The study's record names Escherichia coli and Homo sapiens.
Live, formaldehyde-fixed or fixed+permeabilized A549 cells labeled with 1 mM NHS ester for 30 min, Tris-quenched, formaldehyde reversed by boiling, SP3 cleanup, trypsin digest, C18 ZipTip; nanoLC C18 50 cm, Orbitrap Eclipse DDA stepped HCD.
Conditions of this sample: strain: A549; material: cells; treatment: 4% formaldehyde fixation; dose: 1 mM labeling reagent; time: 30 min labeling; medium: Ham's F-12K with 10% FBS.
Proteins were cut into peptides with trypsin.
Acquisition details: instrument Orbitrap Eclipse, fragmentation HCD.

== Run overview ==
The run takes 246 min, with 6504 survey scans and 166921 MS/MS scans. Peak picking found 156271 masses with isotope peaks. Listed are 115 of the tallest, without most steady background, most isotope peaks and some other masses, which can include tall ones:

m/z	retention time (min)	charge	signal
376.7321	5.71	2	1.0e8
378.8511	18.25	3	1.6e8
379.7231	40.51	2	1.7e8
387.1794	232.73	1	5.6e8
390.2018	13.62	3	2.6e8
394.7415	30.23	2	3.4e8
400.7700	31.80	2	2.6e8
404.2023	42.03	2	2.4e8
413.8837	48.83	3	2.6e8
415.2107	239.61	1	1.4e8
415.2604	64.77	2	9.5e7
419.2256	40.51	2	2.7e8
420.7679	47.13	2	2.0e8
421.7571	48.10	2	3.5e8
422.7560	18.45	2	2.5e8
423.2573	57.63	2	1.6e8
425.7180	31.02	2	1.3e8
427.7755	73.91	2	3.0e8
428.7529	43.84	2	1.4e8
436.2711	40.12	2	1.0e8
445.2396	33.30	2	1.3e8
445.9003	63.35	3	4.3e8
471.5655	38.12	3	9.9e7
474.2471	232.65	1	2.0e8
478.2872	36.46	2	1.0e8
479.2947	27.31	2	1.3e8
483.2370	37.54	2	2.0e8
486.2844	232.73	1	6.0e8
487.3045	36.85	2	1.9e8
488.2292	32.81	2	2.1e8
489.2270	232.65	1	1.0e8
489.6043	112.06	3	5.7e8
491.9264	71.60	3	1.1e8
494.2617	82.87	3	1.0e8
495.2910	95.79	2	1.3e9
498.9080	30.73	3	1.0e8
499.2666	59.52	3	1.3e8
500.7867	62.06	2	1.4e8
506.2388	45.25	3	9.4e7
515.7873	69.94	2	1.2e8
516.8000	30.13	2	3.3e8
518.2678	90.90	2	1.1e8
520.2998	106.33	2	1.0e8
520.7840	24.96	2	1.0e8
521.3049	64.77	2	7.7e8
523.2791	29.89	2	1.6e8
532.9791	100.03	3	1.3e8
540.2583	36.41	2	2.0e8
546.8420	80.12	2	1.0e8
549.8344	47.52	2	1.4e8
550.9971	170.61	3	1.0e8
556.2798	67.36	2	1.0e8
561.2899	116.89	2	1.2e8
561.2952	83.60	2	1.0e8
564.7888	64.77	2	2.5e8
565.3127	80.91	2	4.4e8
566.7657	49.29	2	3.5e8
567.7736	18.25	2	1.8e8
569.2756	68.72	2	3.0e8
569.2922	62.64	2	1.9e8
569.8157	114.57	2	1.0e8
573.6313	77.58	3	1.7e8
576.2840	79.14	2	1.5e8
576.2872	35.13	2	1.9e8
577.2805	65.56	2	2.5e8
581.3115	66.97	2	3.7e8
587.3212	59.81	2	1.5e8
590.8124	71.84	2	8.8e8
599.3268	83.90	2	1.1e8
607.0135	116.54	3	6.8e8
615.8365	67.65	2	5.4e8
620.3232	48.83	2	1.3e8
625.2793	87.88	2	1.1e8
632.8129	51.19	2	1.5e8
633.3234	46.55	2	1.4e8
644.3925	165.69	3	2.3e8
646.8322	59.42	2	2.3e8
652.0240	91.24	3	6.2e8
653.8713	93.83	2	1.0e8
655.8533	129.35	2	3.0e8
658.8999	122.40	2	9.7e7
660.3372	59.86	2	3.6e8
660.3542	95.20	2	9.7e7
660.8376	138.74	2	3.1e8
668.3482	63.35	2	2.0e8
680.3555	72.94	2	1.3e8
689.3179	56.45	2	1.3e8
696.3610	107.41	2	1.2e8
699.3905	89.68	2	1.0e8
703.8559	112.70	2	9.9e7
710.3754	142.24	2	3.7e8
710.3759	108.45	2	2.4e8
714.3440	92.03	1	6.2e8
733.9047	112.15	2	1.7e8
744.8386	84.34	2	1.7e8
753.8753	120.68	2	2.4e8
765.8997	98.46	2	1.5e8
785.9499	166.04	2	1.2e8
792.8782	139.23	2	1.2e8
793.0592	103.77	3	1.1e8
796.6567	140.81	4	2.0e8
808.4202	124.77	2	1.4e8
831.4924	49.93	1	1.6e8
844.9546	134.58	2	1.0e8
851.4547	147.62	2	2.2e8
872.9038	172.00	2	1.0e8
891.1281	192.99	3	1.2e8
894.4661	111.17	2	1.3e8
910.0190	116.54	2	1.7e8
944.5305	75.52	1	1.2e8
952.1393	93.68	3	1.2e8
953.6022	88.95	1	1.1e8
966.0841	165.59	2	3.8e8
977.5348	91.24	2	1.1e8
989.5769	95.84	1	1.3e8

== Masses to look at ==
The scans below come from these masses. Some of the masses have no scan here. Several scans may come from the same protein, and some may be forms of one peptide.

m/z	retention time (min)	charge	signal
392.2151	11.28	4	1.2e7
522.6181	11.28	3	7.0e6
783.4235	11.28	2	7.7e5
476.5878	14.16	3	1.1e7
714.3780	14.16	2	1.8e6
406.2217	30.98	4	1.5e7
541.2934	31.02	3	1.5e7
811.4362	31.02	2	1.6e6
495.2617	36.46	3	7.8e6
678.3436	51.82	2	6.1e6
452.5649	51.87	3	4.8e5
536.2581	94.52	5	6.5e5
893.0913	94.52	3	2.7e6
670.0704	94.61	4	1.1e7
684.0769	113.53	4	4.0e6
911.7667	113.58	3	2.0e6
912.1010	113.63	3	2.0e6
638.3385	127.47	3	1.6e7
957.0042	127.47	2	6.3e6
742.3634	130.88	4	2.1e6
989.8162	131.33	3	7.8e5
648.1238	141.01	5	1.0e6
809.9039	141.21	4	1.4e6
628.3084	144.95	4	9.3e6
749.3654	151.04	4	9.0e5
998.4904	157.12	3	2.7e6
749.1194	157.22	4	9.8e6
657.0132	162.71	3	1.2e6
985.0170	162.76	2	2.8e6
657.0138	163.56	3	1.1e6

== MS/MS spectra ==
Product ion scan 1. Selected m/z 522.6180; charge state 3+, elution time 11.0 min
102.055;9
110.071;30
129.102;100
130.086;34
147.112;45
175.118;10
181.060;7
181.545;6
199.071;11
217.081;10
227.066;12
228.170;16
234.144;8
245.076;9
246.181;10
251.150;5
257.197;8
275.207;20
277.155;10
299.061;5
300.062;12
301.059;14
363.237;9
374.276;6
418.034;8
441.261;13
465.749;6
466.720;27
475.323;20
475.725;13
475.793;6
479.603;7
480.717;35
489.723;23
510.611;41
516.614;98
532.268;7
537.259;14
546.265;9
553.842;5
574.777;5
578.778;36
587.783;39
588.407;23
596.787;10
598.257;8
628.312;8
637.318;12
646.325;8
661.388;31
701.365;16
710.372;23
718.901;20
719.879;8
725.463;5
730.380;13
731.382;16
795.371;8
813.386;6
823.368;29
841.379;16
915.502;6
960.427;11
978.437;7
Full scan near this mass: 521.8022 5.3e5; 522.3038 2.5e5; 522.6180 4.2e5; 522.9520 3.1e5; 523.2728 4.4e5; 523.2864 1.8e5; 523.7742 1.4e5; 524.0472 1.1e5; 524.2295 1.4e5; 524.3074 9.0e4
Proposed sequence: EDSQRPGAHLTVKK 0.99
Marked peaks: [(102.06, "a(1)"), (110.07, "H immonium"), (129.10, "y(1)-18"), (130.09, "y(1)-17"), (147.11, "y(1)"), (217.08, "a(2)"), (227.07, "b(2)-18"), (228.17, "VK internal"), (245.08, "b(2)"), (251.15, "HL internal"), (257.20, "y(2)-18"), (275.21, "y(2)"), (363.24, "y(6)^2"), (374.28, "y(3)"), (441.26, "y(12)^3"), (475.32, "y(4)"), (475.79, "y(9)^2"), (479.60, "y(13)^3"), (480.72, "b(9)-18^2"), (489.72, "b(9)^2"), (516.61, "parent-18^3"), (537.26, "b(10)-18^2"), (546.27, "b(10)^2"), (553.84, "y(10)^2"), (587.78, "b(11)-18^2"), (588.41, "y(5)"), (596.79, "b(11)^2"), (598.26, "b(5)-18"), (637.32, "b(12)-18^2"), (646.33, "b(12)^2"), (661.39, "y(12)^2"), (701.37, "b(13)-18^2"), (710.37, "b(13)^2"), (718.90, "y(13)^2"), (725.46, "y(6)"), (813.39, "a(8)"), (823.37, "b(8)-18"), (841.38, "b(8)"), (960.43, "b(9)-18"), (978.44, "b(9)")]

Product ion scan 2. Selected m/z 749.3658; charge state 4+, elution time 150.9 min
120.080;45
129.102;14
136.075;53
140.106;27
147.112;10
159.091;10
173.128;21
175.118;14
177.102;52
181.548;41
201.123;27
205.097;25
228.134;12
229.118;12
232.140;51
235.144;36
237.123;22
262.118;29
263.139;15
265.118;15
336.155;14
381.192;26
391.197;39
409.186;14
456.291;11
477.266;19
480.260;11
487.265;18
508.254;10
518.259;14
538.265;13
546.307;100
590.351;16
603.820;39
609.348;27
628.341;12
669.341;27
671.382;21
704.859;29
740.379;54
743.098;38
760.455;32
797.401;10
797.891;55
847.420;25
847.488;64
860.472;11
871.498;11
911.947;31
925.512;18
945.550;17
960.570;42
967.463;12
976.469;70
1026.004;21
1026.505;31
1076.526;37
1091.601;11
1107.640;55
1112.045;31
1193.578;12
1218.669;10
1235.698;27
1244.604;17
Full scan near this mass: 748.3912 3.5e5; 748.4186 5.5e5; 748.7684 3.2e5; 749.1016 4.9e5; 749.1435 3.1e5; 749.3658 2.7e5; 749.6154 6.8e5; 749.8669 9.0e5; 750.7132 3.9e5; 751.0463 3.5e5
Proposed sequence: GFGFVTYATVEEVDAAMNARPHK[Carbamidomethyl]VDGR 0.50; or GFGFVTYATVEEVDAAMNARPH[Carbamidomethyl]KVDGR 0.15; or GFGFVTYATVEEVDAAMNARPHKVD[Carbamidomethyl]GR 0.05
The fragments leave the site open.
Marked peaks (top candidate): [(120.08, "F immonium"), (136.08, "Y immonium"), (173.13, "VT-28 internal"), (175.12, "y(1)"), (177.10, "a(2)"), (201.12, "VT internal"), (205.10, "b(2)"), (229.12, "VE internal"), (232.14, "y(2)"), (237.12, "TY-28 internal"), (262.12, "b(3)"), (265.12, "TY internal"), (336.16, "TYA internal"), (381.19, "a(4)"), (409.19, "b(4)"), (480.26, "a(5)"), (508.25, "b(5)"), (603.82, "y(10)^2"), (669.34, "y(11)^2"), (704.86, "y(12)^2"), (740.38, "y(13)^2"), (797.89, "y(14)^2"), (847.42, "y(15)^2"), (911.95, "y(16)^2"), (967.46, "y(17)-18^2"), (976.47, "y(17)^2"), (1026.00, "y(18)^2"), (1026.51, "y(18)^2 isotope"), (1076.53, "y(19)^2"), (1112.05, "y(20)^2"), (1193.58, "y(21)^2")]

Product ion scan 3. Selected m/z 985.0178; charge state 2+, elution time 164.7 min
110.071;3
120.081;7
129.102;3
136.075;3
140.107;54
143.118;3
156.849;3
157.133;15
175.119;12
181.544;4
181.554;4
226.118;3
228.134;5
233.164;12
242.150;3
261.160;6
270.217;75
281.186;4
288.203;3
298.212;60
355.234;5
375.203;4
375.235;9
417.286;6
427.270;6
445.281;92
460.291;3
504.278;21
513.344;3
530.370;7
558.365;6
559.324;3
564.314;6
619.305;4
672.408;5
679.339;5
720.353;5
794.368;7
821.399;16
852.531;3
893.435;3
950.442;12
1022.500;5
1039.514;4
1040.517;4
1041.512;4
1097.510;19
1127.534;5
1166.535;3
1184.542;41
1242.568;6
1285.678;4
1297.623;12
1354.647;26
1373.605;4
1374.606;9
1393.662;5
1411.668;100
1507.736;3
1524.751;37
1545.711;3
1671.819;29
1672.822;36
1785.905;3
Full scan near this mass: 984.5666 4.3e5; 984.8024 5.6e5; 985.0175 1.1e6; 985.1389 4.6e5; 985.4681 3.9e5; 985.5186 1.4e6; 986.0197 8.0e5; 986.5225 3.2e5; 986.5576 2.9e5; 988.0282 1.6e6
Proposed sequence: K[Propionyl]LFIGGLSFETTDESLR 0.90
Marked peaks: [(120.08, "F immonium"), (157.13, "a(1)"), (175.12, "y(1)"), (228.13, "IGG internal"), (233.16, "LF-28 internal"), (261.16, "LF internal"), (270.22, "a(2)"), (281.19, "b(2)-17"), (288.20, "y(2)"), (298.21, "b(2)"), (375.20, "FIGG internal"), (375.24, "y(3)"), (417.29, "a(3)"), (427.27, "b(3)-18"), (445.28, "b(3)"), (504.28, "y(4)"), (530.37, "a(4)"), (558.37, "b(4)"), (619.31, "y(5)"), (672.41, "b(6)"), (720.35, "y(6)"), (821.40, "y(7)"), (950.44, "y(8)"), (1097.51, "y(9)"), (1166.54, "y(10)-18"), (1184.54, "y(10)"), (1297.62, "y(11)"), (1354.65, "y(12)"), (1393.66, "y(13)-18"), (1411.67, "y(13)"), (1507.74, "y(14)-17"), (1524.75, "y(14)"), (1671.82, "y(15)"), (1672.82, "y(15) isotope")]

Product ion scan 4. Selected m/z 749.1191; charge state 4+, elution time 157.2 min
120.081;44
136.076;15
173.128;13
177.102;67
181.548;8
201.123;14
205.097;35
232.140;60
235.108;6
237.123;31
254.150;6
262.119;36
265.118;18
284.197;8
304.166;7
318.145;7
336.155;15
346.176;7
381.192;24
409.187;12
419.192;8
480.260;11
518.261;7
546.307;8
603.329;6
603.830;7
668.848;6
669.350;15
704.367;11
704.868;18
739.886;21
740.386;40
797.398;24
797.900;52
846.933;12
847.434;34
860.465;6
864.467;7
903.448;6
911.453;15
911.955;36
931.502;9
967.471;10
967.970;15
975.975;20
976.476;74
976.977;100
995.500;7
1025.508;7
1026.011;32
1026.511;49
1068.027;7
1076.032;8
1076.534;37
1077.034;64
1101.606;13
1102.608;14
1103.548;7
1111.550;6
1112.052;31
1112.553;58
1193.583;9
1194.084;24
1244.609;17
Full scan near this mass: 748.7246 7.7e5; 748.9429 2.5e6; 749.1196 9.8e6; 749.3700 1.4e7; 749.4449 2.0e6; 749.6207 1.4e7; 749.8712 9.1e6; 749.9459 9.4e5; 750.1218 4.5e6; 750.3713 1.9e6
Proposed sequence: GFGFVTYATVEEVDAAMNARPHK[Propionyl]VDGR 0.85
Marked peaks: [(120.08, "F immonium"), (136.08, "Y immonium"), (177.10, "a(2)"), (205.10, "b(2)"), (232.14, "y(2)"), (262.12, "b(3)"), (304.17, "GFV internal"), (318.15, "TYA-18 internal"), (336.16, "TYA internal"), (381.19, "a(4)"), (409.19, "b(4)"), (546.31, "y(9)^2"), (603.33, "y(10)^2"), (603.83, "y(10)^2 isotope"), (668.85, "y(11)^2"), (704.37, "y(12)^2"), (704.87, "y(12)^2 isotope"), (739.89, "y(13)^2"), (797.40, "y(14)^2"), (846.93, "y(15)^2"), (847.43, "y(7)-17"), (864.47, "y(7)"), (911.45, "y(16)^2"), (967.47, "y(17)-17^2"), (967.97, "y(17)-17^2 isotope"), (975.98, "y(17)^2"), (1025.51, "y(18)^2"), (1076.03, "y(19)^2"), (1111.55, "y(20)^2")]

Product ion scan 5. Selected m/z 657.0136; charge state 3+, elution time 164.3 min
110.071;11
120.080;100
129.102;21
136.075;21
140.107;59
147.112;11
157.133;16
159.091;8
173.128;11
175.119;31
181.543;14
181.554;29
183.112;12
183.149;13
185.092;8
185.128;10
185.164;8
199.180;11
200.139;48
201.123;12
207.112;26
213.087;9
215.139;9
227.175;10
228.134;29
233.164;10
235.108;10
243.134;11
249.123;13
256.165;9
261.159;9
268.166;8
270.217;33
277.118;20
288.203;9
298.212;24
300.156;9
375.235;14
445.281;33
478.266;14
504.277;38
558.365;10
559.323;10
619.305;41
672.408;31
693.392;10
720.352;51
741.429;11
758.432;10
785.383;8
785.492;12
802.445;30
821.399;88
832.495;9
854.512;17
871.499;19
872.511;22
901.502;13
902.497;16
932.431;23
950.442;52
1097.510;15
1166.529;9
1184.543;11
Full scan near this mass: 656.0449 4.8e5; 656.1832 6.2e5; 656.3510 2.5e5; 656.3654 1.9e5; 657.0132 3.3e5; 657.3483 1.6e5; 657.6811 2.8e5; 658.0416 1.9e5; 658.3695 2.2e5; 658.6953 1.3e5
The same neutral mass as scan 3, at another charge and at about the same time. The peaks in common include scan 3's y(3), y(4), y(5), y(6), y(7), y(8), y(9) and y(10).
Proposed sequence: K[Propionyl]LFIGGLSFETTDESLR 0.70; or [Propionyl]-KLFIGGLSFETTDESLR 0.15
The fragments leave the site open.
Marked peaks (top candidate): [(120.08, "F immonium"), (157.13, "a(1)"), (173.13, "LS-28 internal"), (175.12, "y(1)"), (183.11, "LS-18 internal"), (201.12, "LS internal"), (207.11, "SF-28 internal"), (228.13, "IGG internal"), (233.16, "LF-28 internal"), (235.11, "SF internal"), (249.12, "FE-28 internal"), (261.16, "LF internal"), (270.22, "a(2)"), (277.12, "FE internal"), (288.20, "y(2)"), (298.21, "b(2)"), (375.24, "y(3)"), (445.28, "b(3)"), (504.28, "y(4)"), (558.37, "b(4)"), (619.31, "y(5)"), (672.41, "b(6)"), (720.35, "y(6)"), (785.49, "b(7)"), (821.40, "y(7)"), (854.51, "b(8)-18"), (932.43, "y(8)-18"), (950.44, "y(8)"), (1097.51, "y(9)"), (1166.53, "y(10)-18"), (1184.54, "y(10)")]

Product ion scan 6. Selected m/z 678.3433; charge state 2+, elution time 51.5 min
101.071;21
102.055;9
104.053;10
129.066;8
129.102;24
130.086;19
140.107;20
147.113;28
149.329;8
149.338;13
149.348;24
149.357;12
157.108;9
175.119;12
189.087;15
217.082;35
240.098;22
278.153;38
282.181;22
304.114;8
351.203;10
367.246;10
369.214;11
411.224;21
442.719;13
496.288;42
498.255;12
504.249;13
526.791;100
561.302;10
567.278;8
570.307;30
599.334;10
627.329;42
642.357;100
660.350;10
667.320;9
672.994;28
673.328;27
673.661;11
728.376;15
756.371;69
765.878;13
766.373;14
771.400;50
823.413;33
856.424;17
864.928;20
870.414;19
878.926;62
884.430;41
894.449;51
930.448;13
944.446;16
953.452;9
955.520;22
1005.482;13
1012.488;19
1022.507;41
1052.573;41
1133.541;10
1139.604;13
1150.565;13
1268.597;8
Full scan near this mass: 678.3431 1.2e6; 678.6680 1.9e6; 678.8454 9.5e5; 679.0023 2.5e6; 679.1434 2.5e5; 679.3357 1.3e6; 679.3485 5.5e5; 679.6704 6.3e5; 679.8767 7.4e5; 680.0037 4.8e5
Proposed sequence: SESPK[Propionyl]EPEQLR 0.90
Marked peaks: [(101.07, "Q immonium"), (102.06, "E immonium"), (157.11, "y(1)-18"), (175.12, "y(1)"), (189.09, "a(2)"), (217.08, "b(2)"), (304.11, "b(3)"), (351.20, "SPK[Propionyl]-18 internal"), (369.21, "SPK[Propionyl] internal"), (411.22, "PK[Propionyl]E internal"), (498.26, "ESPK[Propionyl] internal"), (526.79, "y(8)^2"), (561.30, "y(9)-18^2"), (567.28, "b(5)-18"), (570.31, "y(9)^2"), (642.36, "y(5)"), (771.40, "y(6)"), (955.52, "y(7)"), (1052.57, "y(8)"), (1139.60, "y(9)")]

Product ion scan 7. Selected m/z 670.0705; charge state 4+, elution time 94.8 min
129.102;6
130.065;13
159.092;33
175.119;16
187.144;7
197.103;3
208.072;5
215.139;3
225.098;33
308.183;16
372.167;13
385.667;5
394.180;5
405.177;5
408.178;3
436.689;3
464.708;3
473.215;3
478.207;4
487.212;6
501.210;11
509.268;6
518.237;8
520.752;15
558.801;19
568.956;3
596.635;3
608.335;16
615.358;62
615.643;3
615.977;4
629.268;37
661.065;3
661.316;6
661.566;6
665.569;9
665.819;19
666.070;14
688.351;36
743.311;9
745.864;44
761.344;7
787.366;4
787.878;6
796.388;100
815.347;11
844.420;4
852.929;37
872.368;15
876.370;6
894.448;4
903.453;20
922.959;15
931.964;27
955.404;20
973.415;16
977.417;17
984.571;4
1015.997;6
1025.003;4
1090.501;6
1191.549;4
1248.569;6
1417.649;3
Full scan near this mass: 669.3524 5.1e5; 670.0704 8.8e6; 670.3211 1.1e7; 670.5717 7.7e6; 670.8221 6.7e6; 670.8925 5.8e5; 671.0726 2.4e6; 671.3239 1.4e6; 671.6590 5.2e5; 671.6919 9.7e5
Proposed sequence: SHFEQWGTLTDC[Carbamidomethyl]VVMRDPNTKR 0.99
Marked peaks: [(159.09, "W immonium"), (175.12, "y(1)"), (187.14, "TL-28 internal"), (197.10, "a(2)"), (215.14, "TL internal"), (225.10, "b(2)"), (308.18, "y(5)^2"), (372.17, "b(3)"), (405.18, "FEQ internal"), (408.18, "b(6)^2"), (436.69, "b(7)^2"), (473.22, "a(4)"), (478.21, "b(8)-18^2"), (487.21, "b(8)^2"), (501.21, "b(4)"), (509.27, "y(8)^2"), (558.80, "y(9)^2"), (568.96, "y(14)^3"), (608.34, "y(10)^2"), (615.36, "y(5)"), (629.27, "b(5)"), (665.57, "parent-18^4"), (665.82, "parent-17^4"), (666.07, "parent-17^4 isotope"), (688.35, "y(11)^2"), (745.86, "y(12)^2"), (787.88, "y(13)-17^2"), (796.39, "y(13)^2"), (815.35, "b(6)"), (844.42, "y(14)-17^2"), (852.93, "y(14)^2"), (872.37, "b(7)"), (894.45, "y(15)-18^2"), (903.45, "y(15)^2"), (922.96, "y(16)-18^2"), (931.96, "y(16)^2"), (955.40, "b(8)-18"), (973.42, "b(8)"), (1016.00, "y(17)-18^2"), (1025.00, "y(17)^2")]

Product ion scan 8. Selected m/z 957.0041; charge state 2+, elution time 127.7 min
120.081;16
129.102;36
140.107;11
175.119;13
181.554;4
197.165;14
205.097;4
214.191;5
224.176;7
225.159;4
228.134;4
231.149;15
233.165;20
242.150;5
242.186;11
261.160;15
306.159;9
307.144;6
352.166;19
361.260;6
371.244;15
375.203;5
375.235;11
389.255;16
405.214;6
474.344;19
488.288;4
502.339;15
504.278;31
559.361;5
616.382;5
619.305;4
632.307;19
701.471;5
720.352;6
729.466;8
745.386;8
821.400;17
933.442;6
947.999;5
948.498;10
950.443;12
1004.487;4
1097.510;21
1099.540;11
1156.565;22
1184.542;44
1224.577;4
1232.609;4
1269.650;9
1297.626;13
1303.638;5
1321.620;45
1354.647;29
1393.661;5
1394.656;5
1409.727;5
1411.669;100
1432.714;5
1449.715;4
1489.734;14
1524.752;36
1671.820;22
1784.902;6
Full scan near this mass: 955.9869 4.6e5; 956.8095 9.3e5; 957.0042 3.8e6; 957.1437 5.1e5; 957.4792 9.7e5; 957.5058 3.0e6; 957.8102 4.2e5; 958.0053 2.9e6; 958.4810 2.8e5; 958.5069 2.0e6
Compared with scan 3, the neutral mass is about 56.03 Da lighter. Shared peaks include that scan's y(8), y(9), y(10), y(11), y(12), y(13), y(14) and y(15). Moved by the same mass: scan 3's b(2) to 242.19, b(3) to 389.26, b(4) to 502.34, b(6) to 616.38.
Proposed sequence: KLFIGGLSFETTDESLR 0.99
Marked peaks: [(120.08, "F immonium"), (175.12, "y(1)"), (214.19, "a(2)"), (224.18, "b(2)-18"), (225.16, "b(2)-17"), (228.13, "IGG internal"), (233.17, "LF-28 internal"), (242.19, "b(2)"), (261.16, "LF internal"), (361.26, "a(3)"), (371.24, "b(3)-18"), (375.20, "FIGG internal"), (375.24, "y(3)"), (389.26, "b(3)"), (405.21, "GLSF internal"), (474.34, "a(4)"), (502.34, "b(4)"), (504.28, "y(4)"), (559.36, "b(5)"), (616.38, "b(6)"), (619.31, "y(5)"), (701.47, "a(7)"), (720.35, "y(6)"), (729.47, "b(7)"), (821.40, "y(7)"), (948.00, "parent-18^2"), (948.50, "parent-17^2"), (950.44, "y(8)"), (1097.51, "y(9)"), (1184.54, "y(10)"), (1297.63, "y(11)"), (1354.65, "y(12)"), (1393.66, "y(13)-18"), (1394.66, "y(13)-18 isotope"), (1409.73, "b(13)"), (1411.67, "y(13)"), (1524.75, "y(14)"), (1671.82, "y(15)"), (1784.90, "y(16)")]

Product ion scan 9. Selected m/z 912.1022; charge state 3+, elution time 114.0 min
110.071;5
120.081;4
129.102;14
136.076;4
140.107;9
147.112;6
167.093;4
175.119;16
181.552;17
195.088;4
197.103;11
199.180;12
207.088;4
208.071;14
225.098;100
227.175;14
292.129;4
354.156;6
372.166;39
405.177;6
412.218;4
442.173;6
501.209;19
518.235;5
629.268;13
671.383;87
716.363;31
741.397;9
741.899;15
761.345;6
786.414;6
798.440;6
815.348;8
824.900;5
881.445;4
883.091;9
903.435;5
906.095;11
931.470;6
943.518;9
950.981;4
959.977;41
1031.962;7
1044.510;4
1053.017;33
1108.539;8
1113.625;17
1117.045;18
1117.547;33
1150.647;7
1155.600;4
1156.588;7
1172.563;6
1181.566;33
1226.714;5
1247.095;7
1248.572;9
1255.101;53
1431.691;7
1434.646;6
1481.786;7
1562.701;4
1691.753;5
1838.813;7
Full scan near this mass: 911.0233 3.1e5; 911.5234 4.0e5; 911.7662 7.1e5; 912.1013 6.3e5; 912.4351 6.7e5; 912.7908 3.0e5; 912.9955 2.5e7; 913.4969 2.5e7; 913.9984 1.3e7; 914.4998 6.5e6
Proposed sequence: SHFEQWGTLTDC[Carbamidomethyl]VVMRDPNTK[Propionyl]R as its M+1 isotope 0.40
Marked peaks: [(110.07, "H immonium"), (120.08, "F immonium"), (175.12, "y(1)"), (197.10, "a(2)"), (207.09, "b(2)-18"), (225.10, "b(2)"), (354.16, "b(3)-18"), (372.17, "b(3)"), (405.18, "FEQ internal"), (501.21, "b(4)"), (629.27, "b(5)"), (671.38, "y(5)"), (716.36, "y(11)^2"), (786.41, "y(6)"), (815.35, "b(6)"), (906.10, "parent-17^3"), (931.47, "y(15)^2"), (950.98, "y(16)-18^2"), (959.98, "y(16)^2"), (1031.96, "b(17)^2"), (1044.51, "y(17)-17^2"), (1053.02, "y(17)^2"), (1108.54, "y(18)-17^2"), (1117.05, "y(18)^2"), (1117.55, "y(18)^2 isotope"), (1155.60, "y(9)-17"), (1172.56, "y(19)-18^2"), (1181.57, "y(19)^2"), (1255.10, "y(20)^2")]

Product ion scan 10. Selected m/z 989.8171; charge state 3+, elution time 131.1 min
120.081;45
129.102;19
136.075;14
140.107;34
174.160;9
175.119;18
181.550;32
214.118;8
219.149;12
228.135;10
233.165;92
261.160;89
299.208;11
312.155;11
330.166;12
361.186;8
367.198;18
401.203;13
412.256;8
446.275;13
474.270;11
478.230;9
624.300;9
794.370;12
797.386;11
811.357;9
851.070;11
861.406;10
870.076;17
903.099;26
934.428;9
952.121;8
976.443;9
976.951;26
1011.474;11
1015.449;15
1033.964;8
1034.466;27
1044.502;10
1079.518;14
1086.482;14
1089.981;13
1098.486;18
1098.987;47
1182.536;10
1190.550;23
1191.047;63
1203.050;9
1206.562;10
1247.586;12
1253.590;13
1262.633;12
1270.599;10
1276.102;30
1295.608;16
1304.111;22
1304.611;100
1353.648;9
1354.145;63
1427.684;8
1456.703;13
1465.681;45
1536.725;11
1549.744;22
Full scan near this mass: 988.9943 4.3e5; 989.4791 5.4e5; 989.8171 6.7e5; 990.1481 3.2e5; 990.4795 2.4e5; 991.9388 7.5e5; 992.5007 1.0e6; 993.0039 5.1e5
Proposed sequence: IFVGGIK[Carbamidomethyl]EDTEEHHLRDYFEQYGK 0.90
Marked peaks: [(120.08, "F immonium"), (129.10, "y(1)-18"), (136.08, "Y immonium"), (214.12, "VGG internal"), (228.14, "GGI internal"), (233.17, "a(2)"), (261.16, "b(2)"), (299.21, "IK[Carbamidomethyl] internal"), (361.19, "FVGG internal"), (367.20, "y(3)"), (446.28, "a(5)"), (474.27, "b(5)"), (478.23, "y(4)-17"), (624.30, "y(5)"), (861.41, "y(13)^2"), (870.08, "y(21)^3"), (903.10, "y(22)^3"), (934.43, "y(7)"), (952.12, "y(23)^3"), (976.44, "y(15)^2"), (1033.96, "y(16)^2"), (1089.98, "y(17)-17^2"), (1098.49, "y(17)^2"), (1182.54, "y(18)-17^2"), (1191.05, "y(18)^2"), (1247.59, "y(19)^2"), (1276.10, "y(20)^2"), (1295.61, "y(21)-18^2"), (1304.61, "y(21)^2"), (1354.15, "y(22)^2"), (1427.68, "y(23)^2")]

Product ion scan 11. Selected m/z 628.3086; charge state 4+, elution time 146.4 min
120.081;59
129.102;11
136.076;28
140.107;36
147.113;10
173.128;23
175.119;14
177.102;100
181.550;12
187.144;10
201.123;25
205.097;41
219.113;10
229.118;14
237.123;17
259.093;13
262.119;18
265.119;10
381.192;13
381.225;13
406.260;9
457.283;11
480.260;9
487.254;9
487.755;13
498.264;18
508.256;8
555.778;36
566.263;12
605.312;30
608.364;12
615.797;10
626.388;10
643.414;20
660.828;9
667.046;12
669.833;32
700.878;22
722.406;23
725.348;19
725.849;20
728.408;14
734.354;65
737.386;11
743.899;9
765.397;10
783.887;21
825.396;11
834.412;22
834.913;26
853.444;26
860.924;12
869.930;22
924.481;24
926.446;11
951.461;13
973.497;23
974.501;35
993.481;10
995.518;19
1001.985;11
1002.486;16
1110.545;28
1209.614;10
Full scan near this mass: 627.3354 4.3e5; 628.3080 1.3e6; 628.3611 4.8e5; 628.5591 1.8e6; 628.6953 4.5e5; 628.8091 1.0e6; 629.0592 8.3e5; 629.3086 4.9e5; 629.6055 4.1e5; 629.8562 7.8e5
Relative to scan 4, this peptide measures about 483.24 Da lighter. Recurring here: scan 4's b(2) and b(3). Shifted by that mass, divided by the ion's charge: that scan's y(7) to 381.23 (y(3) here), y(13)^2 to 498.26 (y(9)^2 here), y(14)^2 to 555.78 (y(10)^2 here), y(15)^2 to 605.31 (y(11)^2 here), y(16)^2 to 669.83 (y(12)^2 here).
Proposed sequence: GFGFVTYATVEEVDAAMNARPHK 0.99
Marked peaks: [(120.08, "F immonium"), (129.10, "y(1)-18"), (136.08, "Y immonium"), (147.11, "y(1)"), (173.13, "VT-28 internal"), (177.10, "a(2)"), (201.12, "VT internal"), (205.10, "b(2)"), (229.12, "VE internal"), (237.12, "TY-28 internal"), (259.09, "EE internal"), (262.12, "b(3)"), (265.12, "TY internal"), (381.23, "y(3)"), (480.26, "a(5)"), (498.26, "y(9)^2"), (508.26, "b(5)"), (555.78, "y(10)^2"), (605.31, "y(11)^2"), (608.36, "y(5)"), (660.83, "y(12)-18^2"), (669.83, "y(12)^2"), (722.41, "y(6)"), (725.35, "y(13)-18^2"), (725.85, "y(13)-18^2 isotope"), (734.35, "y(13)^2"), (783.89, "y(14)^2"), (825.40, "b(8)-18"), (834.41, "y(15)^2"), (834.91, "y(15)^2 isotope"), (853.44, "y(7)"), (860.92, "y(16)-18^2"), (869.93, "y(16)^2"), (924.48, "y(8)"), (926.45, "b(9)-18"), (951.46, "y(17)^2"), (993.48, "y(18)-17^2"), (995.52, "y(9)"), (1001.99, "y(18)^2"), (1002.49, "y(18)^2 isotope"), (1110.55, "y(10)"), (1209.61, "y(11)")]

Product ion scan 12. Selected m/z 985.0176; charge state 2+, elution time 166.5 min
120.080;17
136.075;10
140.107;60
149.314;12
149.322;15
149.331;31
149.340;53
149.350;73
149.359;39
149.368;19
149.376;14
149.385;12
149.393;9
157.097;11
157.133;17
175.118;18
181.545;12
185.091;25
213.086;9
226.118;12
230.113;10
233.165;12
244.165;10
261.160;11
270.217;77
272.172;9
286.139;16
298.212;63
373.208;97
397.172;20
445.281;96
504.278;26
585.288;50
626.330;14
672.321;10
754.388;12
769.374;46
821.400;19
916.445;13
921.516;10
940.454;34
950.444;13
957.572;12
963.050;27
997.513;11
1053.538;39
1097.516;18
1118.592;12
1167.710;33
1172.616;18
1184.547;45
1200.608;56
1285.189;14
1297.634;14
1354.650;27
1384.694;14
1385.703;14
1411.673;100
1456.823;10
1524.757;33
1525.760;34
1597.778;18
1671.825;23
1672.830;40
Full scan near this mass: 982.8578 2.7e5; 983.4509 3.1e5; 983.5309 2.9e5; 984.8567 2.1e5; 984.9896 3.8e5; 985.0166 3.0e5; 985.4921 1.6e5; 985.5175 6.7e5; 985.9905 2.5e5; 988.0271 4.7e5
Same precursor as scan 3, but 2 min later. Shared peaks include that scan's y(8), y(9), y(10), y(11), y(12), y(13), y(14) and y(15).
Proposed sequence: K[Propionyl]LFIGGLSFETTDESLR 0.90
Marked peaks: [(120.08, "F immonium"), (157.13, "a(1)"), (175.12, "y(1)"), (270.22, "a(2)"), (298.21, "b(2)"), (445.28, "b(3)"), (504.28, "y(4)"), (821.40, "y(7)"), (950.44, "y(8)"), (1097.52, "y(9)"), (1184.55, "y(10)"), (1297.63, "y(11)"), (1354.65, "y(12)"), (1411.67, "y(13)"), (1524.76, "y(14)"), (1525.76, "y(14) isotope"), (1671.83, "y(15)"), (1672.83, "y(15) isotope")]

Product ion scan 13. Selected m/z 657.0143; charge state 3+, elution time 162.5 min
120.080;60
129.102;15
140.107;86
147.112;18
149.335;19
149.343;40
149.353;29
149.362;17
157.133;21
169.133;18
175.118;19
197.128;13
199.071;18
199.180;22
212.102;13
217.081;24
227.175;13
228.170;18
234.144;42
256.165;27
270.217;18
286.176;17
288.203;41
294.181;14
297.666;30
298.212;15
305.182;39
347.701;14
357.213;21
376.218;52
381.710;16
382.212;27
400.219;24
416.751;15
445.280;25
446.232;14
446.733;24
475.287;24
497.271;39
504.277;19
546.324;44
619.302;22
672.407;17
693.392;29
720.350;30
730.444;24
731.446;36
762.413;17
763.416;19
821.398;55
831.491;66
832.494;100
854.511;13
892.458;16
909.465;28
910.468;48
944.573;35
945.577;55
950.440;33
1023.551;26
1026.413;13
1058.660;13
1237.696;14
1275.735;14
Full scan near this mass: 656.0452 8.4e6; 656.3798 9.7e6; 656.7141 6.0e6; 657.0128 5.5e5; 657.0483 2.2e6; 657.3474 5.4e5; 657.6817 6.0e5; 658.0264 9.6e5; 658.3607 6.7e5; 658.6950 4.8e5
The same neutral mass as scan 3, at another charge, but 2 min earlier. Recurring here: scan 3's b(6), y(1), y(2), y(4), y(5), y(6), y(7) and y(8).
Proposed sequence: K[Propionyl]LFIGGLSFETTDESLR 0.85
Marked peaks: [(120.08, "F immonium"), (157.13, "a(1)"), (175.12, "y(1)"), (270.22, "a(2)"), (288.20, "y(2)"), (298.21, "b(2)"), (445.28, "b(3)"), (504.28, "y(4)"), (619.30, "y(5)"), (672.41, "b(6)"), (720.35, "y(6)"), (821.40, "y(7)"), (854.51, "b(8)-18"), (950.44, "y(8)")]

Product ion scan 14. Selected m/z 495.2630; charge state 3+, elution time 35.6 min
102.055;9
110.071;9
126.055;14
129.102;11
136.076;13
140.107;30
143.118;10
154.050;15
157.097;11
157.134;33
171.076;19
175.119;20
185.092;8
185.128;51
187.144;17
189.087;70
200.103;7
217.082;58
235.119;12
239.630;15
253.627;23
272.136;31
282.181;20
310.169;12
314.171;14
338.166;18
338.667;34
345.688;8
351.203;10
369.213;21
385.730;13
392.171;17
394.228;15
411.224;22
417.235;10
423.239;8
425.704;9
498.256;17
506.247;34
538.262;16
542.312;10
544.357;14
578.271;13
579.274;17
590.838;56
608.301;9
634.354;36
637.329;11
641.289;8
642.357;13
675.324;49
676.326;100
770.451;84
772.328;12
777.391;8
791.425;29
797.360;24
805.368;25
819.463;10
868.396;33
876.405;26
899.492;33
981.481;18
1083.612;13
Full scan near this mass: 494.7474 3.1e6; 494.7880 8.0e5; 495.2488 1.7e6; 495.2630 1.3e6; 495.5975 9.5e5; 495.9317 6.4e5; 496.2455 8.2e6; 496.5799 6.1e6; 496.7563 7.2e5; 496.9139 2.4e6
Against scan 6, this peptide measures about 128.10 Da heavier. Recurring here: scan 6's b(2). Shifted by that mass, divided by the ion's charge: scan 6's y(5) to 770.45 (y(6) here), y(6) to 899.49 (y(7) here), y(7) to 1083.61 (y(8) here), y(8)^2 to 590.84 (y(9)^2 here), y(9)^2 to 634.35 (y(10)^2 here).
Proposed sequence: SESPK[Propionyl]EPEQLRK 0.90
Marked peaks: [(102.06, "E immonium"), (129.10, "y(1)-18"), (189.09, "a(2)"), (217.08, "b(2)"), (351.20, "SPK[Propionyl]-18 internal"), (369.21, "SPK[Propionyl] internal"), (385.73, "y(6)^2"), (394.23, "y(9)^3"), (411.22, "PK[Propionyl]E internal"), (423.24, "y(10)^3"), (498.26, "ESPK[Propionyl] internal"), (542.31, "y(8)^2"), (544.36, "y(4)"), (590.84, "y(9)^2"), (634.35, "y(10)^2"), (770.45, "y(6)"), (899.49, "y(7)"), (1083.61, "y(8)")]

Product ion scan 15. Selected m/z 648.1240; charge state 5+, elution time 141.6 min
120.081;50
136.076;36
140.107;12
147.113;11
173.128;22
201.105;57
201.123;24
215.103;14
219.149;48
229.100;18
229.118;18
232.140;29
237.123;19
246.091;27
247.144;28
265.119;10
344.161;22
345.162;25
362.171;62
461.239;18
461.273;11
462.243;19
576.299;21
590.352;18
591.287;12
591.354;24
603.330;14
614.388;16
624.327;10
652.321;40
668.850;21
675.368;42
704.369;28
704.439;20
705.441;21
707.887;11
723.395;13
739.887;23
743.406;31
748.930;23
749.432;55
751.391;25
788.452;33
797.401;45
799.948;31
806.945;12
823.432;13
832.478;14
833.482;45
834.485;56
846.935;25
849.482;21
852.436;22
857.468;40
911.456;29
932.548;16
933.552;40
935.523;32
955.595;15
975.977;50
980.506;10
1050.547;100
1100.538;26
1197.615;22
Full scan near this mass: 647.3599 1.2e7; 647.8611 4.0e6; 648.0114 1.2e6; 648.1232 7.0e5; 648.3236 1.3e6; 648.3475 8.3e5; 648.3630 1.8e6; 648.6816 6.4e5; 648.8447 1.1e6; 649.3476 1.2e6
Proposed sequence: SRGFGFVTYATVEEVDAAMNARPHK[Propionyl]VDGR 0.30
Marked peaks: [(120.08, "F immonium"), (136.08, "Y immonium"), (232.14, "y(2)"), (603.33, "y(10)^2"), (624.33, "a(6)"), (652.32, "b(6)"), (668.85, "y(11)^2"), (704.37, "y(12)^2"), (723.40, "a(7)"), (739.89, "y(13)^2"), (751.39, "b(7)"), (797.40, "y(14)^2"), (846.94, "y(15)^2"), (852.44, "b(8)"), (911.46, "y(16)^2"), (975.98, "y(17)^2")]

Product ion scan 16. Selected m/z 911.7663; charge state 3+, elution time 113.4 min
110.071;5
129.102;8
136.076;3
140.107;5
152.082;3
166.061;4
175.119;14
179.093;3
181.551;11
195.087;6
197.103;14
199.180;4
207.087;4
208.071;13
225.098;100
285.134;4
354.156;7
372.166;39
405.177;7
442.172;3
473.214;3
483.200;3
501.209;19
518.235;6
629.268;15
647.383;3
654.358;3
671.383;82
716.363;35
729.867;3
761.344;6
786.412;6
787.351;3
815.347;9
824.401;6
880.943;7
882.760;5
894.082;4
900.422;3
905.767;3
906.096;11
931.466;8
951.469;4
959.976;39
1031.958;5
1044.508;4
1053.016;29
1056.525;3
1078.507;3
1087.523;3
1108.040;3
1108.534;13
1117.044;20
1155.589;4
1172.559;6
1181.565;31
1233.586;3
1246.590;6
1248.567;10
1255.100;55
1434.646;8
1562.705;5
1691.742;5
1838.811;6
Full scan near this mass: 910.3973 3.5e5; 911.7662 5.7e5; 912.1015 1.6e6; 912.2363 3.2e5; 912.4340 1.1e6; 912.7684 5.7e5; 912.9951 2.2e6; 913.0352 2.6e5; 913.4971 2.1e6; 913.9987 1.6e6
Compared with scan 7, this peptide measures about 56.02 Da heavier. The peaks in common include scan 7's b(2), b(3), b(4), b(5), b(6) and y(1). Moved by the same mass, divided by the ion's charge: that scan's y(5) to 671.38, y(11)^2 to 716.36, y(13)^2 to 824.40, y(14)^2 to 880.94, y(15)^2 to 931.47.
Proposed sequence: SHFEQWGTLTDC[Carbamidomethyl]VVMRDPNTK[Propionyl]R 0.90
Marked peaks: [(110.07, "H immonium"), (175.12, "y(1)"), (197.10, "a(2)"), (207.09, "b(2)-18"), (225.10, "b(2)"), (285.13, "HF internal"), (354.16, "b(3)-18"), (372.17, "b(3)"), (405.18, "FEQ internal"), (473.21, "a(4)"), (483.20, "b(4)-18"), (501.21, "b(4)"), (629.27, "b(5)"), (654.36, "y(5)-17"), (671.38, "y(5)"), (716.36, "y(11)^2"), (786.41, "y(6)"), (787.35, "a(6)"), (815.35, "b(6)"), (824.40, "y(13)^2"), (880.94, "y(14)^2"), (882.76, "y(21)^3"), (905.77, "parent-18^3"), (906.10, "parent-17^3"), (931.47, "y(15)^2"), (951.47, "y(16)-17^2"), (959.98, "y(16)^2"), (1031.96, "b(17)^2"), (1044.51, "y(17)-17^2"), (1053.02, "y(17)^2"), (1056.53, "y(8)-17"), (1108.04, "y(18)-18^2"), (1108.53, "y(18)-17^2"), (1117.04, "y(18)^2"), (1155.59, "y(9)-17"), (1172.56, "y(19)-18^2"), (1181.57, "y(19)^2"), (1246.59, "y(20)-17^2"), (1255.10, "y(20)^2")]

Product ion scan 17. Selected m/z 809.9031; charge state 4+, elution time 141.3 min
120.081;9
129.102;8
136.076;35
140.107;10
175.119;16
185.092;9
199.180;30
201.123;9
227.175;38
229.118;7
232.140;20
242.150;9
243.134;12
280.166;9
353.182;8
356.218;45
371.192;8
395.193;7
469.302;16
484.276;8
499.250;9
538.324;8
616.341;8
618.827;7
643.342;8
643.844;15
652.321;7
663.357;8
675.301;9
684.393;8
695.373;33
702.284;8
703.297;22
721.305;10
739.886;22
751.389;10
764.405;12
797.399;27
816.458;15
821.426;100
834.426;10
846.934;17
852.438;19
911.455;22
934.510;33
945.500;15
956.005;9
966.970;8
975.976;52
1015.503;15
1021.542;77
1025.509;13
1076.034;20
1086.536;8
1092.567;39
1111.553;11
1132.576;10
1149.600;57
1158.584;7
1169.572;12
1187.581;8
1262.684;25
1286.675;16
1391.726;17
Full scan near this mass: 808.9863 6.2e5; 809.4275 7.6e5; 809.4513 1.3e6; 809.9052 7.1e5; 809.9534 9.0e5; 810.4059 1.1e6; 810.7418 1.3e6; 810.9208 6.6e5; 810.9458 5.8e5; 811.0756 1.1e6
Proposed sequence: SRGFGFVTYATVEEVDAAMNARPHK[Propionyl]VDGR 0.35
Marked peaks: [(120.08, "F immonium"), (136.08, "Y immonium"), (175.12, "y(1)"), (232.14, "y(2)"), (499.25, "b(9)-18^2"), (652.32, "b(6)"), (739.89, "y(13)^2"), (751.39, "b(7)"), (797.40, "y(14)^2"), (834.43, "b(8)-18"), (846.93, "y(15)^2"), (852.44, "b(8)"), (911.46, "y(16)^2"), (966.97, "y(17)-18^2"), (975.98, "y(17)^2"), (1015.50, "b(9)"), (1025.51, "y(18)^2"), (1076.03, "y(19)^2"), (1086.54, "b(10)"), (1111.55, "y(20)^2"), (1169.57, "b(11)-18"), (1187.58, "b(11)")]

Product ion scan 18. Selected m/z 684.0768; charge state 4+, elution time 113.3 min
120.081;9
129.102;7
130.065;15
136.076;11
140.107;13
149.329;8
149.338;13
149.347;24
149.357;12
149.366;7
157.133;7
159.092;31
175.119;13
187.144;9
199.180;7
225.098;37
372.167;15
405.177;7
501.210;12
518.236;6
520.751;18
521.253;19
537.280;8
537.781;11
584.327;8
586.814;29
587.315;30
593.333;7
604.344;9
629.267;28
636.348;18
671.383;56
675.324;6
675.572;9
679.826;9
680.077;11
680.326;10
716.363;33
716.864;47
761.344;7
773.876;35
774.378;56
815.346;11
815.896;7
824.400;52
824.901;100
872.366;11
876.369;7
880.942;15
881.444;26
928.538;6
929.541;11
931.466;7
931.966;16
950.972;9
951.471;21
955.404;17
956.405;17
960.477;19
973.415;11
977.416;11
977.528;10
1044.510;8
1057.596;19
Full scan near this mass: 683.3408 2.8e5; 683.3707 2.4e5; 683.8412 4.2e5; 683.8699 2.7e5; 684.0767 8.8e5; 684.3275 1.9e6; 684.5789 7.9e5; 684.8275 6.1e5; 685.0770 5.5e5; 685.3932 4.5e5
The same neutral mass as scan 16, at another charge and at about the same time. The peaks in common include scan 16's b(5), b(6), y(1), y(5), y(11)^2, y(13)^2, y(14)^2 and y(15)^2.
Proposed sequence: SHFEQWGTLTDC[Carbamidomethyl]VVMRDPNTK[Propionyl]R 0.85
Marked peaks: [(120.08, "F immonium"), (159.09, "W immonium"), (175.12, "y(1)"), (225.10, "b(2)"), (372.17, "b(3)"), (405.18, "FEQ internal"), (501.21, "b(4)"), (537.28, "y(8)^2"), (537.78, "y(8)^2 isotope"), (586.81, "y(9)^2"), (587.32, "y(9)^2 isotope"), (629.27, "b(5)"), (636.35, "y(10)^2"), (671.38, "y(5)"), (679.83, "parent-17^4"), (680.08, "parent-17^4 isotope"), (680.33, "parent-17^4 2nd isotope"), (716.36, "y(11)^2"), (716.86, "y(11)^2 isotope"), (773.88, "y(12)^2"), (774.38, "y(12)^2 isotope"), (815.35, "b(6)"), (824.40, "y(13)^2"), (824.90, "y(13)^2 isotope"), (872.37, "b(7)"), (880.94, "y(14)^2"), (881.44, "y(14)^2 isotope"), (931.47, "y(15)^2"), (931.97, "y(15)^2 isotope"), (950.97, "y(16)-18^2"), (951.47, "y(16)-17^2"), (955.40, "b(8)-18"), (956.41, "b(8)-18 isotope"), (973.42, "b(8)"), (1044.51, "y(17)-17^2")]

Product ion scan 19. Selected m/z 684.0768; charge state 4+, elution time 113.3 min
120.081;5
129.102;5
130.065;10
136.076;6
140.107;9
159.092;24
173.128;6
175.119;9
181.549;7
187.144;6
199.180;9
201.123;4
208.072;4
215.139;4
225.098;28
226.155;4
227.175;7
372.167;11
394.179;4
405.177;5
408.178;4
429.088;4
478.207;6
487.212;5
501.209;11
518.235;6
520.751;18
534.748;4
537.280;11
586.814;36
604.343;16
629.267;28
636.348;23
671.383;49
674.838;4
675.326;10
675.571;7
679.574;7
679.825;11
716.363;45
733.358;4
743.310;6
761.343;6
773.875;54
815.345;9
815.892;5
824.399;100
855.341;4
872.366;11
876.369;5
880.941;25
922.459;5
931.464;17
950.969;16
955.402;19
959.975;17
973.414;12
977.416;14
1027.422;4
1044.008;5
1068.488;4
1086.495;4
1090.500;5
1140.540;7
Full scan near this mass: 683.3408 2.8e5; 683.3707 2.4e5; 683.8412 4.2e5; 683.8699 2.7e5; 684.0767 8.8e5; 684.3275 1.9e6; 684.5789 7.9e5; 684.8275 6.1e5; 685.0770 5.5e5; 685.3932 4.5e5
Same precursor as scan 18 and at about the same time. Recurring here: that scan's y(8)^2, y(9)^2, y(10)^2, y(11)^2, y(12)^2, y(13)^2, y(14)^2 and y(15)^2.
Proposed sequence: SHFEQWGTLTDC[Carbamidomethyl]VVMRDPNTK[Propionyl]R 0.90
Marked peaks: [(120.08, "F immonium"), (159.09, "W immonium"), (175.12, "y(1)"), (187.14, "TL-28 internal"), (215.14, "TL internal"), (225.10, "b(2)"), (372.17, "b(3)"), (405.18, "FEQ internal"), (408.18, "b(6)^2"), (478.21, "b(8)-18^2"), (487.21, "b(8)^2"), (501.21, "b(4)"), (534.75, "b(9)-18^2"), (537.28, "y(8)^2"), (586.81, "y(9)^2"), (629.27, "b(5)"), (636.35, "y(10)^2"), (671.38, "y(5)"), (679.57, "parent-18^4"), (679.83, "parent-17^4"), (716.36, "y(11)^2"), (773.88, "y(12)^2"), (815.35, "b(6)"), (815.89, "y(13)-17^2"), (824.40, "y(13)^2"), (855.34, "b(7)-17"), (872.37, "b(7)"), (880.94, "y(14)^2"), (922.46, "y(15)-18^2"), (931.46, "y(15)^2"), (950.97, "y(16)-18^2"), (955.40, "b(8)-18"), (959.98, "y(16)^2"), (973.41, "b(8)"), (1044.01, "y(17)-18^2"), (1068.49, "b(9)-18"), (1086.50, "b(9)")]

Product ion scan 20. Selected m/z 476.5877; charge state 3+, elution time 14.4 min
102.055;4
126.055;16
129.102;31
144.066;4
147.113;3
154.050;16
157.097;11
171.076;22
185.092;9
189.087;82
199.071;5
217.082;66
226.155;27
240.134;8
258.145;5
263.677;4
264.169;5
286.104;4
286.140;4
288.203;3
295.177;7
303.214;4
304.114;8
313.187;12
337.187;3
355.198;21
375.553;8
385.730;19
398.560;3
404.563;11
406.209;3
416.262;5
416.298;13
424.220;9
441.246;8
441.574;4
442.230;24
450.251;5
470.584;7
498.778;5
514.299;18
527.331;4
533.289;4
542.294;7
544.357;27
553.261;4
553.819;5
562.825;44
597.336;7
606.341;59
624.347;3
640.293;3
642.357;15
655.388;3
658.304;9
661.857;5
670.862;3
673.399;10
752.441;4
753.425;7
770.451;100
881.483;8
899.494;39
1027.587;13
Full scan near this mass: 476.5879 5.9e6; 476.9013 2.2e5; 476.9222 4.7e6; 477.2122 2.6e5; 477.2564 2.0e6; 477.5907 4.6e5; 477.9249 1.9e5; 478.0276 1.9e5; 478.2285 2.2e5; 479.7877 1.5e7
Relative to scan 14, the neutral mass is about 56.03 Da lighter. Recurring here: that scan's b(2), y(4), y(6), y(6)^2 and y(7). Moved by the same mass, divided by the ion's charge: that scan's y(8) to 1027.59, y(8)^2 to 514.30, y(9)^2 to 562.83, y(9)^3 to 375.55, y(10)^2 to 606.34.
Proposed sequence: SESPKEPEQLRK 0.99
Marked peaks: [(102.06, "E immonium"), (129.10, "y(1)-18"), (147.11, "y(1)"), (157.10, "SP-28 internal"), (185.09, "SP internal"), (189.09, "a(2)"), (199.07, "b(2)-18"), (217.08, "b(2)"), (226.16, "PK internal"), (240.13, "KE-18 internal"), (258.15, "KE internal"), (264.17, "y(4)-17^2"), (286.10, "b(3)-18"), (295.18, "SPK-18 internal"), (303.21, "y(2)"), (304.11, "b(3)"), (313.19, "SPK internal"), (337.19, "PKE-18 internal"), (355.20, "PKE internal"), (375.55, "y(9)^3"), (385.73, "y(6)^2"), (404.56, "y(10)^3"), (416.30, "y(3)"), (441.25, "y(7)-18^2"), (442.23, "ESPK internal"), (450.25, "y(7)^2"), (470.58, "parent-18^3"), (514.30, "y(8)^2"), (527.33, "y(4)-17"), (544.36, "y(4)"), (553.82, "y(9)-18^2"), (562.83, "y(9)^2"), (597.34, "y(10)-18^2"), (606.34, "y(10)^2"), (624.35, "PEQLR internal"), (640.29, "b(6)-18"), (655.39, "y(5)-18"), (658.30, "b(6)"), (661.86, "y(11)-18^2"), (670.86, "y(11)^2"), (673.40, "y(5)"), (752.44, "y(6)-18"), (753.43, "y(6)-17"), (770.45, "y(6)"), (881.48, "y(7)-18"), (899.49, "y(7)"), (1027.59, "y(8)")]

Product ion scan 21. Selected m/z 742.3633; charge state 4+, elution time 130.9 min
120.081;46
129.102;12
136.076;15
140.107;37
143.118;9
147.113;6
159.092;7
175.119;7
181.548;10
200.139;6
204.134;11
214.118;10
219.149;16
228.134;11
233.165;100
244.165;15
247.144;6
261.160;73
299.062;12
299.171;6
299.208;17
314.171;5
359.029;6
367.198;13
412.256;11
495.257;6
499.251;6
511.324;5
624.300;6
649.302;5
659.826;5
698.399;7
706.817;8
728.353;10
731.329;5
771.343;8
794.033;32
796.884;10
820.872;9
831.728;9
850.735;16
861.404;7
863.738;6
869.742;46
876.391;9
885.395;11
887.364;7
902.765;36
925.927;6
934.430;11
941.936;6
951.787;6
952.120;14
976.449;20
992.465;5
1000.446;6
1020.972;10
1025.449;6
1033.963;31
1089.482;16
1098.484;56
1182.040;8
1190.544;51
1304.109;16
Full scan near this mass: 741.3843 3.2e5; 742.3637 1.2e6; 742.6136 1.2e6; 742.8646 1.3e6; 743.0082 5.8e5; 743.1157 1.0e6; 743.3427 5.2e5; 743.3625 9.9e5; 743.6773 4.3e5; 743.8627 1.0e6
Compared with scan 10, this peptide measures about 1.01 Da lighter. The peaks in common include scan 10's b(2), y(3), y(5), y(7), y(13)^2, y(15)^2, y(16)^2 and y(17)^2. Shifted by that mass, divided by the ion's charge: that scan's y(18)^2 to 1190.54, y(21)^2 to 1304.11, y(21)^3 to 869.74, y(22)^3 to 902.77, y(23)^3 to 951.79.
Proposed sequence: IFVGGIK[Propionyl]EDTEEHHLRDYFEQYGK 0.90
Marked peaks: [(120.08, "F immonium"), (129.10, "y(1)-18"), (136.08, "Y immonium"), (147.11, "y(1)"), (204.13, "y(2)"), (214.12, "VGG internal"), (219.15, "FV-28 internal"), (228.13, "GGI internal"), (233.17, "a(2)"), (247.14, "FV internal"), (261.16, "b(2)"), (314.17, "K[Propionyl]E internal"), (367.20, "y(3)"), (412.26, "GGIK[Propionyl] internal"), (495.26, "y(4)"), (624.30, "y(5)"), (659.83, "y(10)^2"), (728.35, "y(11)^2"), (794.03, "y(18)^3"), (796.88, "y(12)^2"), (831.73, "y(19)^3"), (850.74, "y(20)^3"), (861.40, "y(13)^2"), (869.74, "y(21)^3"), (902.77, "y(22)^3"), (925.93, "y(14)^2"), (934.43, "y(7)"), (951.79, "y(23)^3"), (952.12, "y(23)^3 isotope"), (976.45, "y(15)^2"), (1025.45, "y(16)-17^2"), (1033.96, "y(16)^2"), (1089.48, "y(17)-18^2"), (1098.48, "y(17)^2"), (1182.04, "y(18)-17^2"), (1190.54, "y(18)^2"), (1304.11, "y(21)^2")]

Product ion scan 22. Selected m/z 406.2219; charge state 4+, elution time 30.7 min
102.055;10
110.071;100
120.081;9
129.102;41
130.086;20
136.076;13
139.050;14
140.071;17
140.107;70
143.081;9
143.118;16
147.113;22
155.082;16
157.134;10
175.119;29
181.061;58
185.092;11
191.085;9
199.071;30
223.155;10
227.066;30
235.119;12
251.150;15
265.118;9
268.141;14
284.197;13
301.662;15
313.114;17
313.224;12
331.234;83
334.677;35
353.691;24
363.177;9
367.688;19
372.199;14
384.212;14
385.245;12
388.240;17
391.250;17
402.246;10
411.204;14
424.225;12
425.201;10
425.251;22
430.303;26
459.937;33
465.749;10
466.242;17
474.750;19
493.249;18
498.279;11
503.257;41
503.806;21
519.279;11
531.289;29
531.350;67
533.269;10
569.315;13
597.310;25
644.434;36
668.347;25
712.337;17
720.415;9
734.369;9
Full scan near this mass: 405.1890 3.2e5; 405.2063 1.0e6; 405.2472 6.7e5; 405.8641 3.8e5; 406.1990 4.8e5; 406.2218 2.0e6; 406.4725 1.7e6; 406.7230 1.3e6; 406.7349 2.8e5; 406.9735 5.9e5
Against scan 1, the neutral mass is about 56.03 Da heavier. Recurring here: scan 1's y(1). Shifted by that mass, divided by the ion's charge: scan 1's y(2) to 331.23, y(3) to 430.30, y(4) to 531.35, y(5) to 644.43, y(6)^2 to 391.25.
Proposed sequence: EDSQRPGAHLTVK[Propionyl]K 0.90
Marked peaks: [(102.06, "a(1)"), (110.07, "H immonium"), (129.10, "y(1)-18"), (130.09, "y(1)-17"), (147.11, "y(1)"), (227.07, "b(2)-18"), (313.22, "y(2)-18"), (331.23, "y(2)"), (363.18, "PGAH internal"), (372.20, "SQR internal"), (385.25, "TVK[Propionyl] internal"), (388.24, "y(10)^3"), (391.25, "y(6)^2"), (430.30, "y(3)"), (459.94, "y(12)^3"), (498.28, "y(13)^3"), (503.81, "y(9)^2"), (531.35, "y(4)"), (644.43, "y(5)")]

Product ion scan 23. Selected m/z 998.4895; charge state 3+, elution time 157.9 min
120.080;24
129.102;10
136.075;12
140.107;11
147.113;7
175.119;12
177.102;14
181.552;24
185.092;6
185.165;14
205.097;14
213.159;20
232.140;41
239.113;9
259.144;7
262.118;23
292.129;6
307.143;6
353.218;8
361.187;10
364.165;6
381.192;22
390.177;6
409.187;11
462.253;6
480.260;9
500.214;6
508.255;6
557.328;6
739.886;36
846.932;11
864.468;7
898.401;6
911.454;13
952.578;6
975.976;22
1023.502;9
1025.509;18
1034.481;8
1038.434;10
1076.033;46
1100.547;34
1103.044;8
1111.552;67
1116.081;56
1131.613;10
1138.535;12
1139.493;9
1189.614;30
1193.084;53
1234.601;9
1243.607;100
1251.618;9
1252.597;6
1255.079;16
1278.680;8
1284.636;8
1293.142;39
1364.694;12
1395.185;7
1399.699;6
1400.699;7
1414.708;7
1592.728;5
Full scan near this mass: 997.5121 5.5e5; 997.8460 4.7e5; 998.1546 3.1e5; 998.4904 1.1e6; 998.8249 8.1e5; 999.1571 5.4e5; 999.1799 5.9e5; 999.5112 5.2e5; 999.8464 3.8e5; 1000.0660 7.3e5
Same neutral mass as scan 4, at another charge. Shared peaks include that scan's y(7), y(13)^2, y(15)^2, y(16)^2, y(17)^2, y(18)^2, y(19)^2 and y(20)^2.
Proposed sequence: GFGFVTYATVEEVDAAMNARPHK[Propionyl]VDGR 0.90
Marked peaks: [(120.08, "F immonium"), (136.08, "Y immonium"), (175.12, "y(1)"), (177.10, "a(2)"), (205.10, "b(2)"), (232.14, "y(2)"), (262.12, "b(3)"), (381.19, "a(4)"), (409.19, "b(4)"), (480.26, "a(5)"), (508.26, "b(5)"), (739.89, "y(13)^2"), (846.93, "y(15)^2"), (864.47, "y(7)"), (911.45, "y(16)^2"), (975.98, "y(17)^2"), (1025.51, "y(18)^2"), (1076.03, "y(19)^2"), (1103.04, "y(20)-17^2"), (1111.55, "y(20)^2"), (1193.08, "y(21)^2"), (1234.60, "y(22)-18^2"), (1243.61, "y(22)^2"), (1284.64, "y(23)-17^2"), (1293.14, "y(23)^2"), (1395.19, "y(25)^2")]

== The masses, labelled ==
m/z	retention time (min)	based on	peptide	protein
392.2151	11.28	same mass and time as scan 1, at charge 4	EDSQRPGAHLTVKK	HNRNPA1 (or a close relative)
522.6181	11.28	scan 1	EDSQRPGAHLTVKK	HNRNPA1 (or a close relative)
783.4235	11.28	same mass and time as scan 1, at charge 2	EDSQRPGAHLTVKK	HNRNPA1 (or a close relative)
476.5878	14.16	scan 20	SESPKEPEQLRK	HNRNPA1 (or a close relative)
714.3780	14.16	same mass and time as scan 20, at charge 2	SESPKEPEQLRK	HNRNPA1 (or a close relative)
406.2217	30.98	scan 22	EDSQRPGAHLTVK[Propionyl]K	HNRNPA1 (or a close relative)
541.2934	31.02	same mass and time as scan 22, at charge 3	EDSQRPGAHLTVK[Propionyl]K	HNRNPA1 (or a close relative)
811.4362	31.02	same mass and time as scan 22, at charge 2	EDSQRPGAHLTVK[Propionyl]K	HNRNPA1 (or a close relative)
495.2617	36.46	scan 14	SESPK[Propionyl]EPEQLRK	HNRNPA1 (or a close relative)
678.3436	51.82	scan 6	SESPK[Propionyl]EPEQLR	HNRNPA1 (or a close relative)
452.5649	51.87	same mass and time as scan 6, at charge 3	SESPK[Propionyl]EPEQLR	HNRNPA1 (or a close relative)
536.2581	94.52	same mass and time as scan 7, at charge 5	SHFEQWGTLTDC[Carbamidomethyl]VVMRDPNTKR	HNRNPA1 (or a close relative)
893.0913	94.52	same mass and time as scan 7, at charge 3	SHFEQWGTLTDC[Carbamidomethyl]VVMRDPNTKR	HNRNPA1 (or a close relative)
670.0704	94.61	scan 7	SHFEQWGTLTDC[Carbamidomethyl]VVMRDPNTKR	HNRNPA1 (or a close relative)
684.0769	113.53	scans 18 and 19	SHFEQWGTLTDC[Carbamidomethyl]VVMRDPNTK[Propionyl]R	HNRNPA1 (or a close relative)
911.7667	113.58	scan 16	SHFEQWGTLTDC[Carbamidomethyl]VVMRDPNTK[Propionyl]R	HNRNPA1 (or a close relative)
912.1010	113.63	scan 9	SHFEQWGTLTDC[Carbamidomethyl]VVMRDPNTK[Propionyl]R as its M+1 isotope (only a guess)	HNRNPA1 (or a close relative), if the peptide is right
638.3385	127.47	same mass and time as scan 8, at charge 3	KLFIGGLSFETTDESLR	HNRNPA1 (or a close relative)
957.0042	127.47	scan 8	KLFIGGLSFETTDESLR	HNRNPA1 (or a close relative)
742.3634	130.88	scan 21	IFVGGIK[Propionyl]EDTEEHHLRDYFEQYGK	HNRNPA1 (or a close relative)
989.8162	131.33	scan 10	IFVGGIK[Carbamidomethyl]EDTEEHHLRDYFEQYGK	HNRNPA1 (or a close relative)
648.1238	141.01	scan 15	SRGFGFVTYATVEEVDAAMNARPHK[Propionyl]VDGR (only a guess)	HNRNPA1 (or a close relative), if the peptide is right
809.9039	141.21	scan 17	SRGFGFVTYATVEEVDAAMNARPHK[Propionyl]VDGR (only a guess)	HNRNPA1 (or a close relative), if the peptide is right
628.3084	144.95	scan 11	GFGFVTYATVEEVDAAMNARPHK	HNRNPA1 (or a close relative)
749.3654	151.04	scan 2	GFGFVTYATVEEVDAAMNARPHK[Carbamidomethyl]VDGR (only a guess)	HNRNPA1 (or a close relative), if the peptide is right
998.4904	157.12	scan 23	GFGFVTYATVEEVDAAMNARPHK[Propionyl]VDGR	HNRNPA1 (or a close relative)
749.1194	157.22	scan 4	GFGFVTYATVEEVDAAMNARPHK[Propionyl]VDGR	HNRNPA1 (or a close relative)
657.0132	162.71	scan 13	K[Propionyl]LFIGGLSFETTDESLR	HNRNPA1 (or a close relative)
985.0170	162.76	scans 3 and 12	K[Propionyl]LFIGGLSFETTDESLR	HNRNPA1 (or a close relative)
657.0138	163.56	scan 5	K[Propionyl]LFIGGLSFETTDESLR (site uncertain)	HNRNPA1 (or a close relative)

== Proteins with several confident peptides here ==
- Scans 1, 3, 4, 5, 6, 7, 8, 10, 11, 12, 13, 14, 16, 18, 19, 20, 21, 22 and 23: 8 peptides of Heterogeneous nuclear ribonucleoprotein A1 (HNRNPA1, P09651). These scans cover residues 4-53, 56-82 and 93-130 of its 372 residues. Each could also come from a close relative. Scans 2, 9, 15 and 17 may belong here too.